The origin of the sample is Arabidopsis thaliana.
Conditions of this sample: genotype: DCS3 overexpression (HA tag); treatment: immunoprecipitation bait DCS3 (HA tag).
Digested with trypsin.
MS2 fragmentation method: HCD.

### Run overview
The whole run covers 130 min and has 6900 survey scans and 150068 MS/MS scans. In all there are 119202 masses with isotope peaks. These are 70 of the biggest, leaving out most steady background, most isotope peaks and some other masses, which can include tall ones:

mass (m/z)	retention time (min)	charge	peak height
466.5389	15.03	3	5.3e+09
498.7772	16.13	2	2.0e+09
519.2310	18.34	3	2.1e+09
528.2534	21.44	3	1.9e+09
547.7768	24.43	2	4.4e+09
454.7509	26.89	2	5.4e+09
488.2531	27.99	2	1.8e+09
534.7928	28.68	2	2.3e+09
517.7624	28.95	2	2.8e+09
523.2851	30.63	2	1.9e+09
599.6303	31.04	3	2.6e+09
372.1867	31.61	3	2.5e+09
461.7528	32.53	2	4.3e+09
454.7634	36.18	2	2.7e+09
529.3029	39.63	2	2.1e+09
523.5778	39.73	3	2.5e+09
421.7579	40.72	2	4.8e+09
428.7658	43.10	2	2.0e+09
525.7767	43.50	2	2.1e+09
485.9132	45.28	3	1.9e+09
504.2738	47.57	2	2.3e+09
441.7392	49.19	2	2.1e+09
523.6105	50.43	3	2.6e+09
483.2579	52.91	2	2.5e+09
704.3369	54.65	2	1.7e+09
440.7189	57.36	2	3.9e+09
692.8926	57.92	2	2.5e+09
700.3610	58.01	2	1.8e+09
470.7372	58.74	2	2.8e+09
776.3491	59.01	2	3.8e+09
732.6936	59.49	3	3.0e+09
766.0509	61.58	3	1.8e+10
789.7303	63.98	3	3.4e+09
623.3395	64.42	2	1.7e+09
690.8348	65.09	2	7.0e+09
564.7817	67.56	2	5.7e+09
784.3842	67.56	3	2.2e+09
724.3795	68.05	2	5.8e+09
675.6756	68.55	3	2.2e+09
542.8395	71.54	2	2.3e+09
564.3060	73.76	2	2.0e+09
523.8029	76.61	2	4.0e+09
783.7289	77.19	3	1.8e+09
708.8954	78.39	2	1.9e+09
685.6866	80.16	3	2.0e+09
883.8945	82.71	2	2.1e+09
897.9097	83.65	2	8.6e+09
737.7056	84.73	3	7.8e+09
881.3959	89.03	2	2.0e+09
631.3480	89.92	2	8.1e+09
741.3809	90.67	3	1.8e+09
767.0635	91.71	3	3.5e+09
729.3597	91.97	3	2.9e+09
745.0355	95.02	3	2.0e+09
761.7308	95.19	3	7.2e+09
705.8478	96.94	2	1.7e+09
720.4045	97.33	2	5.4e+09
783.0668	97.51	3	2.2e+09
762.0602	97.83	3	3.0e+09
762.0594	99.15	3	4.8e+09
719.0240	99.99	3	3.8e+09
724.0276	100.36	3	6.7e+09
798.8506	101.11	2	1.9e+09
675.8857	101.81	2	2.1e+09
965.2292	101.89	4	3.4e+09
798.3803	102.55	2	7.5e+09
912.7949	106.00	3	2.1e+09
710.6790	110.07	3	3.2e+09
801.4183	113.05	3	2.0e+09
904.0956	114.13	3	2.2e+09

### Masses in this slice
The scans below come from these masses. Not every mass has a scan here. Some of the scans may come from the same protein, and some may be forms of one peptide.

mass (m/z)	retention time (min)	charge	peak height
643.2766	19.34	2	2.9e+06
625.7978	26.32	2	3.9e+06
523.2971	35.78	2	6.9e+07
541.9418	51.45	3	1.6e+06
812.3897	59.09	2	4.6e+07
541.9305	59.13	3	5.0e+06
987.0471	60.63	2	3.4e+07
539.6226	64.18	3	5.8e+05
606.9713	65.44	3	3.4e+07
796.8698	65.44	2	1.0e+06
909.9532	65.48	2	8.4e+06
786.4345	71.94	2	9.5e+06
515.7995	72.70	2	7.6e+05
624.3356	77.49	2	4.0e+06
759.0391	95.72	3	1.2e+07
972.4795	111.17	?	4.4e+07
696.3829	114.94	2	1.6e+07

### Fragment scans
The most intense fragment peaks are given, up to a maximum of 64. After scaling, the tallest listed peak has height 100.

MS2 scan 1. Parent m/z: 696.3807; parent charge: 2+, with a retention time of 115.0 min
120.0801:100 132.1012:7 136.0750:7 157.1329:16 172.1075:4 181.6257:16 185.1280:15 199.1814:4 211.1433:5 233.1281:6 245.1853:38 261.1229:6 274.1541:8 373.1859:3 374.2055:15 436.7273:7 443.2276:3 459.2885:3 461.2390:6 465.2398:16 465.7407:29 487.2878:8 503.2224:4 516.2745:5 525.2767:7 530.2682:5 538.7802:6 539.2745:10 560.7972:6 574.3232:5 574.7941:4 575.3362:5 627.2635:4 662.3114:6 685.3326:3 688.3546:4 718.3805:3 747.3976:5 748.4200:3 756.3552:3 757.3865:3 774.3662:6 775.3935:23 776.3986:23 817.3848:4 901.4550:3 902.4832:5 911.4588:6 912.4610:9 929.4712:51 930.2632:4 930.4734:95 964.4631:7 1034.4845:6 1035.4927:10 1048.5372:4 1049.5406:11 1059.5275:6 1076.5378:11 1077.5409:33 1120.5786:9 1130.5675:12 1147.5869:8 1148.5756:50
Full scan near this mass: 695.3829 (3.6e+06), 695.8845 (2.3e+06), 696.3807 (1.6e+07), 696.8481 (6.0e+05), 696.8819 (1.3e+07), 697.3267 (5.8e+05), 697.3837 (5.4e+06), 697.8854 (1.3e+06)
Ions assigned: immonium F (120.0801), y1 (132.1012), immonium Y (136.0750), b2 (211.1433), y2 (245.1853), int(PGFA) (373.1859), b3 (374.2055), int(PYLS) (461.2390), b4 (487.2878), b5 (574.3232), b7 (718.3805), a8 (747.3976), b8-H2O (757.3865), b8 (775.3935), b10-H2O (911.4588), b10 (929.4712), a11 (1048.5372), b11 (1076.5378), b12 (1147.5869)
First choice: LPYLSSGGPGFALL
Match probability: 0.99

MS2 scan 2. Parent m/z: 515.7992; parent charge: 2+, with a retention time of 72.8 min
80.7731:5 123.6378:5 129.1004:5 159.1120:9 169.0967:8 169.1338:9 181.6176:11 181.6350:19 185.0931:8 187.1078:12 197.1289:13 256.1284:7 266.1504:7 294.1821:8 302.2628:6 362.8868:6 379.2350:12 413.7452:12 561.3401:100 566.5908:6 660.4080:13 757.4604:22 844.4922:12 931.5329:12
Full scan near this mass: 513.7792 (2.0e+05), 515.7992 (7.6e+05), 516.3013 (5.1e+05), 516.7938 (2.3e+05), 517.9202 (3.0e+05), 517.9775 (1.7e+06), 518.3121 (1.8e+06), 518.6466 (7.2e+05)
Ions assigned: a2 (159.1120), b2-H2O (169.0967), int(PV-CO) (169.1338), int(SP) (185.0931), b2 (187.1078), int(PV) (197.1289), b3-H2O (256.1284), y2 (294.1821), y7^2 (379.2350), y8-H2O^2 (413.7452), y5 (561.3401), y6 (660.4080), y7 (757.4604), y8 (844.4922), y9 (931.5329)
First choice: VSSPVPGLFK
Match probability: 0.99

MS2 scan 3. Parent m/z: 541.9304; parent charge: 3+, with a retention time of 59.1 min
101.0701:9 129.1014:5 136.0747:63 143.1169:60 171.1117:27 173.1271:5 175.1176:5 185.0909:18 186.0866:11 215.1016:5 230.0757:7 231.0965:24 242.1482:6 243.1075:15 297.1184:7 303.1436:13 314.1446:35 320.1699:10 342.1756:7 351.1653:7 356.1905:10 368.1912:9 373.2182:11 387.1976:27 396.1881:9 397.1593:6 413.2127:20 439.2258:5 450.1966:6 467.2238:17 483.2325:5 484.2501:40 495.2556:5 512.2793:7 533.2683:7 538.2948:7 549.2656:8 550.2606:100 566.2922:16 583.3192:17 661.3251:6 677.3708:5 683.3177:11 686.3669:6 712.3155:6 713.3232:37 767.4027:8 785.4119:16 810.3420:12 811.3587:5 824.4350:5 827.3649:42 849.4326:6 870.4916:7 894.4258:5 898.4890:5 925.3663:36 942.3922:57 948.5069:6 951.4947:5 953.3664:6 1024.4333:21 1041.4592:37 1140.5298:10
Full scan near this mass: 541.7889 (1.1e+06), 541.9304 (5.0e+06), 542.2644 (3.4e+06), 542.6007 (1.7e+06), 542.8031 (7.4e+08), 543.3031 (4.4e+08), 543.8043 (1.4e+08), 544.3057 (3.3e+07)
Ions assigned: immonium Q (101.0701), immonium Y (136.0747), a2 (143.1169), b2 (171.1117), int(AN) (186.0866), int(VD) (215.1016), int(DN) (230.0757), y2 (231.0965), b3 (242.1482), int(NQ) (243.1075), int(ANQ) (314.1446), int(YR) (320.1699), int(NQV) (342.1756), b4 (356.1905), y3 (387.1976), int(VANQ) (413.2127), b5-NH3 (467.2238), int(YYR) (483.2325), b5 (484.2501), y4 (550.2606), b6-NH3 (566.2922), b6 (583.3192), y5 (713.3232), y6-NH3 (810.3420), y6 (827.3649), b9-NH3 (894.4258), y7-NH3 (925.3663), y7 (942.3922), y8-NH3 (1024.4333), y8 (1041.4592), y9 (1140.5298)
First choice: AVANQVVDNYYRPD
Match probability: 0.99

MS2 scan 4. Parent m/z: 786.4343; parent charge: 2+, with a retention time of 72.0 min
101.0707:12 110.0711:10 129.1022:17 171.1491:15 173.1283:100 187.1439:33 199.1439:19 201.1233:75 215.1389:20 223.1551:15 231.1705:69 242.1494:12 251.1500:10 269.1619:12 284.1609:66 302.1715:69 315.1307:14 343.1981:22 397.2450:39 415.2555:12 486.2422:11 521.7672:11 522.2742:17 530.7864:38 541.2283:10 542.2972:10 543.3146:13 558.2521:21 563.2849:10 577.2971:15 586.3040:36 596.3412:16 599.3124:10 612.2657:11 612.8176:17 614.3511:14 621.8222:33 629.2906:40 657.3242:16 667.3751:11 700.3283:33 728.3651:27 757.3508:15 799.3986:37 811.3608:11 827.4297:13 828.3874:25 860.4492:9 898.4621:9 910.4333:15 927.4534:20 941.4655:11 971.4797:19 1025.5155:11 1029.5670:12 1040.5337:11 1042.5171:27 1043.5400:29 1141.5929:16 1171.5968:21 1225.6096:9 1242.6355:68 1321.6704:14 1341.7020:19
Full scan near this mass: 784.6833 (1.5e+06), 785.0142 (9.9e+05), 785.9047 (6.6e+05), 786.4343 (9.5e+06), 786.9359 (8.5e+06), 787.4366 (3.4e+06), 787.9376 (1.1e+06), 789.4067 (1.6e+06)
Ions assigned: immonium Q (101.0707), int(VV-CO) (171.1491), a2 (173.1283), int(TI-CO) (187.1439), int(VV) (199.1439), b2 (201.1233), int(TI) (215.1389), y2 (231.1705), int(IQ) (242.1494), b3-H2O (284.1609), b3 (302.1715), int(DQA) (315.1307), int(TIQ) (343.1981), b4-H2O (397.2450), b4 (415.2555), b10^2 (522.2742), b5 (543.3146), b11-H2O^2 (577.2971), b11^2 (586.3040), b6-H2O (596.3412), b12-H2O^2 (612.8176), b6 (614.3511), b12^2 (621.8222), b7-H2O (667.3751), y10 (1029.5670), b10 (1043.5400), b11 (1171.5968), b12-NH3 (1225.6096), b12 (1242.6355), b13 (1341.7020)
First choice: TVTIQAADKDQAVVL
Match probability: 0.99

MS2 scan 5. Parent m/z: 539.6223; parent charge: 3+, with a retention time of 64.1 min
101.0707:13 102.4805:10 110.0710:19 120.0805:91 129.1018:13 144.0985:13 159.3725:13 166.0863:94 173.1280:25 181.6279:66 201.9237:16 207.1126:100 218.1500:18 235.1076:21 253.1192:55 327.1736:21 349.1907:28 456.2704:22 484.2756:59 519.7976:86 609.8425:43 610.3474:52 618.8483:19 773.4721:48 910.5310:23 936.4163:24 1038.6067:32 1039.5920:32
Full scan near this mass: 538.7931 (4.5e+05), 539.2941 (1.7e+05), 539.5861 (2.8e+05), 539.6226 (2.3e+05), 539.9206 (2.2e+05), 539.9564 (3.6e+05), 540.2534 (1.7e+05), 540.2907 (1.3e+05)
Ions assigned: immonium Q (101.0707), immonium H (110.0710), immonium F (120.0805), y1 (166.0863), y2-H2O (235.1076), y2 (253.1192), b9^2 (484.2756), b10^2 (519.7976), b12-H2O^2 (609.8425), b12-H2O^2 M+1 (610.3474), b12^2 (618.8483), b7 (773.4721), b8 (910.5310)
First choice: RGTIVFVHGAPTQSF
Match probability: 0.99

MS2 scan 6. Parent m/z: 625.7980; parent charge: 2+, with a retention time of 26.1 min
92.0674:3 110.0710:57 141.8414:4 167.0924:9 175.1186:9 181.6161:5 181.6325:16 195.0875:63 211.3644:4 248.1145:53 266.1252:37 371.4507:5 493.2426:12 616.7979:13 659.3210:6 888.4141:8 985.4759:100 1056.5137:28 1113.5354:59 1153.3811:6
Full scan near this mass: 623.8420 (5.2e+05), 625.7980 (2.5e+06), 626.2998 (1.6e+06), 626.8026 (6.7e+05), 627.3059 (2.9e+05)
Ions assigned: immonium H (110.0710), a2 (167.0924), y1 (175.1186), b2 (195.0875), b3-H2O (248.1145), b3 (266.1252), y8^2 (493.2426), prec-H2O^2 (616.7979), y5 (659.3210), y7 (888.4141), y8 (985.4759), y9 (1056.5137), y10 (1113.5354)
First choice: HGAPTQSFSYR
Match probability: 0.99

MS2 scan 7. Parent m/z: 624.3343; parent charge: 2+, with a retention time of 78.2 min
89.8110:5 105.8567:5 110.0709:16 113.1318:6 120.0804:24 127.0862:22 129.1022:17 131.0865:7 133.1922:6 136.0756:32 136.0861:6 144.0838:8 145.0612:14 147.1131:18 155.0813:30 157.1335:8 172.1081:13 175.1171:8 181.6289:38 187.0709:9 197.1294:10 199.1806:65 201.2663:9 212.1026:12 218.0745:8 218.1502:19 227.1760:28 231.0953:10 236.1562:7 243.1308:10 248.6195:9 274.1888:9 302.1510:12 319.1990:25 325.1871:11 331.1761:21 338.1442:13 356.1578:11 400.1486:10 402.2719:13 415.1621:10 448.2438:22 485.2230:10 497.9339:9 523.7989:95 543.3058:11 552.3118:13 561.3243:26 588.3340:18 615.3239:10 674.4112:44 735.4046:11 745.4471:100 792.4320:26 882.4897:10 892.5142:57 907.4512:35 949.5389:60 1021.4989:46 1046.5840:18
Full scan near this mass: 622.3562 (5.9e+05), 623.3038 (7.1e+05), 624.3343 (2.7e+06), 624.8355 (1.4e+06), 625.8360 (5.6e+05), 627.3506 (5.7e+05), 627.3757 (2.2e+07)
Ions assigned: immonium F (120.0804), int(GP-CO) (127.0862), y1-H2O (129.1022), b2 (145.0612), y1 (147.1131), int(GP) (155.0813), int(LL-CO) (199.1806), int(GGP) (212.1026), y2 (218.1502), int(LL) (227.1760), int(PGF) (302.1510), y3 (319.1990), b5-H2O (338.1442), b5 (356.1578), y4 (448.2438), y10^2 (523.7989), y11^2 (552.3118), y5 (561.3243), y6 (674.4112), y7 (745.4471), y8 (892.5142), y9 (949.5389), y10 (1046.5840)
First choice: SGGPGFALLETAK
Match probability: 0.99

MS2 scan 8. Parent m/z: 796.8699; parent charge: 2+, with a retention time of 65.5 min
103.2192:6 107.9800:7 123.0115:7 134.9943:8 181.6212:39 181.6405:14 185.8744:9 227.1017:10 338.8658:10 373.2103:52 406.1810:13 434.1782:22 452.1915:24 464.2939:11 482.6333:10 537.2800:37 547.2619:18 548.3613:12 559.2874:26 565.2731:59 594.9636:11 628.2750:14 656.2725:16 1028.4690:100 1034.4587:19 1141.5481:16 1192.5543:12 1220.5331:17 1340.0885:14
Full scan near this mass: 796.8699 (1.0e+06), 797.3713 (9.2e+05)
Ions assigned: int(PE) (227.1017), y3 (373.2103), b5-H2O (434.1782), b5 (452.1915), a6 (537.2800), b6-H2O (547.2619), y4 (559.2874), b6 (565.2731), int(PQEDW) (656.2725), y8 (1028.4690), b10 (1034.4587), y9 (1141.5481), b11 (1220.5331)
First choice: EGAGHLPQEDWPEK
Match probability: 0.90

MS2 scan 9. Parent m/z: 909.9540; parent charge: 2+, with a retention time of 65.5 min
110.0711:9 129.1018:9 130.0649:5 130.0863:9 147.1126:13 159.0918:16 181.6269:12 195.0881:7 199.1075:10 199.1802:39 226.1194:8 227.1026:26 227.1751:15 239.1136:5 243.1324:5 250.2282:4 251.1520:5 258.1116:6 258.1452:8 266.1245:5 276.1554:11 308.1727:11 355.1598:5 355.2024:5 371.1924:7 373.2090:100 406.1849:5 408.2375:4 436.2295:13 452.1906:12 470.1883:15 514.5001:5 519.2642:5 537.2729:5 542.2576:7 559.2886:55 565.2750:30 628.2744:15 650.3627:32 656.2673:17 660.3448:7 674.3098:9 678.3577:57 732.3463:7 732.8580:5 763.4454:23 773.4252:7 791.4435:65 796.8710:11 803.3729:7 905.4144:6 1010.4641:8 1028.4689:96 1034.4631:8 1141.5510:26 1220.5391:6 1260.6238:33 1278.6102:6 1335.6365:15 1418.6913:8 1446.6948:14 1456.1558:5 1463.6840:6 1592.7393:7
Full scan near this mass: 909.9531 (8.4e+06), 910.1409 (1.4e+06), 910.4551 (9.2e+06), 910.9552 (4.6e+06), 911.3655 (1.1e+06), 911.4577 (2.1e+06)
Relative to scan 8, the neutral mass is about 226.17 Da heavier. The two peak together, so the shorter may have broken off the longer in the ion source. The peaks in common include that scan's y3, y4, y8 and y9. Shifted by that mass: that scan's b5 to 678.3577 (b7 here), b6 to 791.4435 (b8 here), b10 to 1260.6238 (b12 here), b11 to 1446.6948 (b13 here).
Ions assigned: immonium H (110.0711), y1-H2O (129.1018), y1-NH3 (130.0863), y1 (147.1126), immonium W (159.0918), int(GH) (195.0881), int(PE-CO) (199.1075), a2 (199.1802), int(PQ) (226.1194), int(PE) (227.1026), b2 (227.1751), int(IE) (243.1324), int(HL) (251.1520), y2-H2O (258.1452), int(AGH) (266.1245), y2 (276.1554), int(GHL) (308.1727), int(PQE) (355.1598), y3-H2O (355.2024), int(IEGA) (371.1924), y3 (373.2090), int(PQED) (470.1883), y4-NH3 (542.2576), y4 (559.2886), a7 (650.3627), int(PQEDW) (656.2673), b7-H2O (660.3448), y5 (674.3098), b7 (678.3577), y13^2 (732.3463), a8 (763.4454), b8-H2O (773.4252), b8 (791.4435), y14^2 (796.8710), y8-H2O (1010.4641), y8 (1028.4689), y9 (1141.5510), b12 (1260.6238), y10 (1278.6102), y11 (1335.6365), b13 (1446.6948), y13 (1463.6840), y14 (1592.7393)
First choice: LIEGAGHLPQEDWPEK
Match probability: 0.99

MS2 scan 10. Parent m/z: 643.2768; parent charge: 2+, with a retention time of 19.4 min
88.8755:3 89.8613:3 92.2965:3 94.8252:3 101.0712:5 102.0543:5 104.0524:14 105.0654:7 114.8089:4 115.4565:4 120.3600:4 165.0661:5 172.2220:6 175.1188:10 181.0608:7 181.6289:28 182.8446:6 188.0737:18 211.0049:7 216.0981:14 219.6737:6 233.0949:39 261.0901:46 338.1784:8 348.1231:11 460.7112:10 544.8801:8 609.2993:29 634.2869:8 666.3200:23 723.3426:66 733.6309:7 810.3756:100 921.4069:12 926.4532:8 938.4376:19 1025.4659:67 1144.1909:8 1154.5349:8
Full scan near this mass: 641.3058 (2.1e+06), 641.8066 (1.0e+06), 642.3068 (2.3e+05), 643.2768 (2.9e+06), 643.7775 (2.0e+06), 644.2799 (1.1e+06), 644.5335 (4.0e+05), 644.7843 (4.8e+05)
Ions assigned: immonium Q (101.0712), immonium E (102.0543), immonium M (104.0524), y1 (175.1188), int(SQ) (216.0981), a2 (233.0949), b2 (261.0901), y2 (338.1784), b3 (348.1231), y9-H2O^2 (460.7112), y5 (609.2993), y6 (666.3200), y7 (723.3426), y8 (810.3756), y9-NH3 (921.4069), y9 (938.4376), y10 (1025.4659)
First choice: MESQSGGPSSYR
Match probability: 0.99

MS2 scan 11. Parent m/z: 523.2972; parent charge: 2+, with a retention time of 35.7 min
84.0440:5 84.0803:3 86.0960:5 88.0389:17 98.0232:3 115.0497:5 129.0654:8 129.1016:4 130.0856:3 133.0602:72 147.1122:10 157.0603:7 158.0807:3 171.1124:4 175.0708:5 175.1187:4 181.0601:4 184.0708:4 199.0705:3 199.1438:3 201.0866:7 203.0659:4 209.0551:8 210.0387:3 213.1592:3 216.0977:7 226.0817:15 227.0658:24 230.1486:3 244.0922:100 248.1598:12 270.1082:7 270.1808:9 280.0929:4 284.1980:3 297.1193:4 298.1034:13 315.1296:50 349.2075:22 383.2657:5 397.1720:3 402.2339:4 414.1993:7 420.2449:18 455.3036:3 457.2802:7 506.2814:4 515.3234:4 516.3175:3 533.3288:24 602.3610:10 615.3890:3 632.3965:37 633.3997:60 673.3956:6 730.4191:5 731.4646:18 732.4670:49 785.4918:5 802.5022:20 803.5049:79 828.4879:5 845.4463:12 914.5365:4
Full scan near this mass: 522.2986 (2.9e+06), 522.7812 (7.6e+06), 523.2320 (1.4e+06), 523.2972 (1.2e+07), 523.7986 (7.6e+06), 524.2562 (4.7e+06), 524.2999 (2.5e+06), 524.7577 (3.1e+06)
Ions assigned: immonium Q-NH3 (84.0440), immonium K-NH3 (84.0803), immonium L/I (86.0960), a1 (88.0389), y1-H2O (129.1016), y1-NH3 (130.0856), y1 (147.1122), int(AV) (171.1124), int(VV) (199.1438), int(VL) (213.1592), a2 (216.0977), b2-H2O (226.0817), b2-NH3 (227.0658), y2-H2O (230.1486), b2 (244.0922), y2 (248.1598), int(AVV) (270.1808), int(VLA) (284.1980), b3-H2O (297.1193), b3-NH3 (298.1034), b3 (315.1296), y3 (349.2075), int(AVVL) (383.2657), b4-NH3 (397.1720), y4-H2O (402.2339), b4 (414.1993), y4 (420.2449), y5-H2O (515.3234), y5 (533.3288), y6 (632.3965), y7 (731.4646), y8 (802.5022)
First choice: DQAVVLATTK
Match probability: 0.99

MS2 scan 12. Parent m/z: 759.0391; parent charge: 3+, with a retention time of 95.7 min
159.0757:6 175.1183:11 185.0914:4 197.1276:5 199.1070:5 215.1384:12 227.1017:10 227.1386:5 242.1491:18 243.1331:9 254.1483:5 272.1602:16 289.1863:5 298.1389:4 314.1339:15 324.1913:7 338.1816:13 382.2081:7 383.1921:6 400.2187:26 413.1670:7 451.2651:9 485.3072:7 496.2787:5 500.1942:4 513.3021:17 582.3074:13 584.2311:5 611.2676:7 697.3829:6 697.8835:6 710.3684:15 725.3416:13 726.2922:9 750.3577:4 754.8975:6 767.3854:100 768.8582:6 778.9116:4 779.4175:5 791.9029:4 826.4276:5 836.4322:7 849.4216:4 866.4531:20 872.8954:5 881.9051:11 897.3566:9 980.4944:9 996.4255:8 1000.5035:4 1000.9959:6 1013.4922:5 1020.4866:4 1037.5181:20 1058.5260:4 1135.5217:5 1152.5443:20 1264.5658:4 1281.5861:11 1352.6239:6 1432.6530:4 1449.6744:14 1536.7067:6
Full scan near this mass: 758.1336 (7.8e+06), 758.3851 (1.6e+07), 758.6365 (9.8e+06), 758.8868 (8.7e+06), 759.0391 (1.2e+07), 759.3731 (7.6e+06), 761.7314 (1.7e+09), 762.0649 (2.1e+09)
Ions assigned: b2 (159.0757), y1 (175.1183), int(SP) (185.0914), int(PE-CO) (199.1070), int(PE) (227.1017), int(IQ) (242.1491), b3-H2O (254.1483), b3 (272.1602), int(PAE) (298.1389), int(PES) (314.1339), y2 (338.1816), b4-H2O (382.2081), b4-NH3 (383.1921), b4 (400.2187), int(PAED) (413.1670), y3 (451.2651), a5 (485.3072), b5-NH3 (496.2787), b5 (513.3021), y4 (582.3074), int(PAEDGN) (584.2311), int(PESPAE) (611.2676), y5 (710.3684), y13^2 (725.3416), y6-NH3 (750.3577), y6 (767.3854), y14^2 (768.8582), b8 (826.4276), y7-NH3 (849.4216), y7 (866.4531), y16-H2O^2 (872.8954), y16^2 (881.9051), y8 (980.4944), y9-NH3 (1020.4866), y9 (1037.5181), y10-NH3 (1135.5217), y10 (1152.5443), y11-NH3 (1264.5658), y11 (1281.5861), y12 (1352.6239), y13-NH3 (1432.6530), y13 (1449.6744), y14 (1536.7067)
First choice: SAIQLPESPAEDGNVGQMLYR
Match probability: 0.99

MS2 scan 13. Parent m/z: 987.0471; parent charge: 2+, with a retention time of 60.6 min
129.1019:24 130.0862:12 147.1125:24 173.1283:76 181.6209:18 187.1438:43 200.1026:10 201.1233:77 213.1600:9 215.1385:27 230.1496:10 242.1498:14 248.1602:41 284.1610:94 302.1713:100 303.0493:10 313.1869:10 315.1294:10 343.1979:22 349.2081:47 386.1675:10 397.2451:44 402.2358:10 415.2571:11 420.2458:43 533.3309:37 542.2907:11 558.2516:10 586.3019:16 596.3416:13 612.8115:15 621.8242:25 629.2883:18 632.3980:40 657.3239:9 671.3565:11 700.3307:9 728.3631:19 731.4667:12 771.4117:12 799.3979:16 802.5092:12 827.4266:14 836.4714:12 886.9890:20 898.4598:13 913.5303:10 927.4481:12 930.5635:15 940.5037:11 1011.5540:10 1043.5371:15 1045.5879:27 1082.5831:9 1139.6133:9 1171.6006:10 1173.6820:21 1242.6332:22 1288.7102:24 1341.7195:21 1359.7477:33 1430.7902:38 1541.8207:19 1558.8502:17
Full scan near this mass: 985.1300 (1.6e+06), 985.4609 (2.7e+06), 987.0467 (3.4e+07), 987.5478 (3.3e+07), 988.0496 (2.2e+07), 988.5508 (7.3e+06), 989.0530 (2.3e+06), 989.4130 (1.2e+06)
Against scan 4, this peptide measures about 401.23 Da heavier. Shared peaks include scan 4's b3, b4, b10, b11, b11^2, b12, b12^2 and b13. Shifted by that mass: that scan's y2 to 632.3980 (y6 here), y10 to 1430.7902 (y14 here).
Ions assigned: y1-H2O (129.1019), y1-NH3 (130.0862), y1 (147.1125), a2 (173.1283), int(TI-CO) (187.1438), int(QA) (200.1026), b2 (201.1233), int(VL) (213.1600), int(TI) (215.1385), y2-H2O (230.1496), int(IQ) (242.1498), y2 (248.1602), b3-H2O (284.1610), b3 (302.1713), int(IQA) (313.1869), int(DQA) (315.1294), int(TIQ) (343.1979), y3 (349.2081), int(QAAD) (386.1675), b4-H2O (397.2451), y4-H2O (402.2358), b4 (415.2571), y4 (420.2458), y5 (533.3309), b11^2 (586.3019), b6-H2O (596.3416), b12-H2O^2 (612.8115), b12^2 (621.8242), y6 (632.3980), b13^2 (671.3565), y7 (731.4667), y15-NH3^2 (771.4117), y8 (802.5092), y16^2 (836.4714), y17^2 (886.9890), y9-NH3 (913.5303), y9 (930.5635), b10 (1043.5371), y10 (1045.5879), b11 (1171.6006), y11 (1173.6820), b12 (1242.6332), y12 (1288.7102), b13 (1341.7195), y13 (1359.7477), y14 (1430.7902), y15-NH3 (1541.8207), y15 (1558.8502)
First choice: TVTIQAADKDQAVVLATTK
Match probability: 0.99

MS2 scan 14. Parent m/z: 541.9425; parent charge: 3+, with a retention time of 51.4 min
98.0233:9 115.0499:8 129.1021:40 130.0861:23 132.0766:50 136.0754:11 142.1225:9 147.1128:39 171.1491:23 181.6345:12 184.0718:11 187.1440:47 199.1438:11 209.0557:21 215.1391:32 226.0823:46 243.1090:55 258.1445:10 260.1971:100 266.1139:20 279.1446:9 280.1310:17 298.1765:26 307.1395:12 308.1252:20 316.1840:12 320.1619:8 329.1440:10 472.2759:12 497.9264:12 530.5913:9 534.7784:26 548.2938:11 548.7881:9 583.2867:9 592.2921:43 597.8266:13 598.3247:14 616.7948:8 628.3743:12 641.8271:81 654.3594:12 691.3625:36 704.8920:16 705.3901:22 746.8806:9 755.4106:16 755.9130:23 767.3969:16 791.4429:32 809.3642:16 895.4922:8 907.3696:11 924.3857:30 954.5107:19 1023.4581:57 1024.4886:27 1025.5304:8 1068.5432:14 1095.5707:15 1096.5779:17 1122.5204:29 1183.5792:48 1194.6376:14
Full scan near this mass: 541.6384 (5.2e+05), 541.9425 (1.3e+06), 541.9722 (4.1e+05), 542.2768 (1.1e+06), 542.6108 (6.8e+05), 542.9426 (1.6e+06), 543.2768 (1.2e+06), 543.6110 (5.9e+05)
Ions assigned: y1-H2O (129.1021), y1-NH3 (130.0861), immonium Y (136.0754), y1 (147.1128), int(VV-CO) (171.1491), int(VV) (199.1438), b2-NH3 (226.0823), b2 (243.1090), y2 (260.1971), int(VDN) (329.1440), y4 (472.2759), y8^2 (534.7784), y9-H2O^2 (583.2867), y9^2 (592.2921), b10-NH3^2 (616.7948), y5 (628.3743), y10^2 (641.8271), y11^2 (691.3625), y12-NH3^2 (746.8806), y6 (791.4429), y7 (954.5107), y8 (1068.5432), y9 (1183.5792)
First choice: NQVVDNYYRPDLK
Match probability: 0.99

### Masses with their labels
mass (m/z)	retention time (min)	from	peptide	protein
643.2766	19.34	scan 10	MESQSGGPSSYR	GYF domain-containing protein (F4HSW8)
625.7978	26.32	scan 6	HGAPTQSFSYR	hypothetical protein (A0A178W824)
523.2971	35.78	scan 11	DQAVVLATTK	RPL28A
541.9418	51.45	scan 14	NQVVDNYYRPDLK	RPL28A (or a close relative)
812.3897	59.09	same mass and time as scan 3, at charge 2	AVANQVVDNYYRPD	RPL28A
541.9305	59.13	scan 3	AVANQVVDNYYRPD	RPL28A
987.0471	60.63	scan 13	TVTIQAADKDQAVVLATTK	RPL28A
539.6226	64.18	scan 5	RGTIVFVHGAPTQSF	hypothetical protein (A0A178W824)
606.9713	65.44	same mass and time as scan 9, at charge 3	LIEGAGHLPQEDWPEK	hypothetical protein (A0A178W824)
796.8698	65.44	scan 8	EGAGHLPQEDWPEK	hypothetical protein (A0A178W824)
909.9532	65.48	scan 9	LIEGAGHLPQEDWPEK	hypothetical protein (A0A178W824)
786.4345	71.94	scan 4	TVTIQAADKDQAVVL	RPL28A
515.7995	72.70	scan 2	VSSPVPGLFK	hypothetical protein (A0A178W824)
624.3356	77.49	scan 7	SGGPGFALLETAK	hypothetical protein (A0A178W824)
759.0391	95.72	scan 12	SAIQLPESPAEDGNVGQMLYR	hypothetical protein (A0A178W824)
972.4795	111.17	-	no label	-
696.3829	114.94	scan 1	LPYLSSGGPGFALL	hypothetical protein (A0A178W824)

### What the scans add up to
- Scans 1, 2, 5, 6, 7, 8, 9 and 12: 8 peptides of hypothetical protein (At1g52510, A0A178W824). These scans cover residues 74-94, 125-142, 235-244, 284-301 and 356-371 of its 380 residues.
- Scans 3, 4, 11, 13 and 14: 5 peptides of Large ribosomal subunit protein eL28z (RPL28A, O82204). These scans cover residues 56-74 and 100-115 of its 143 residues. 1 of the peptides could also come from a close relative.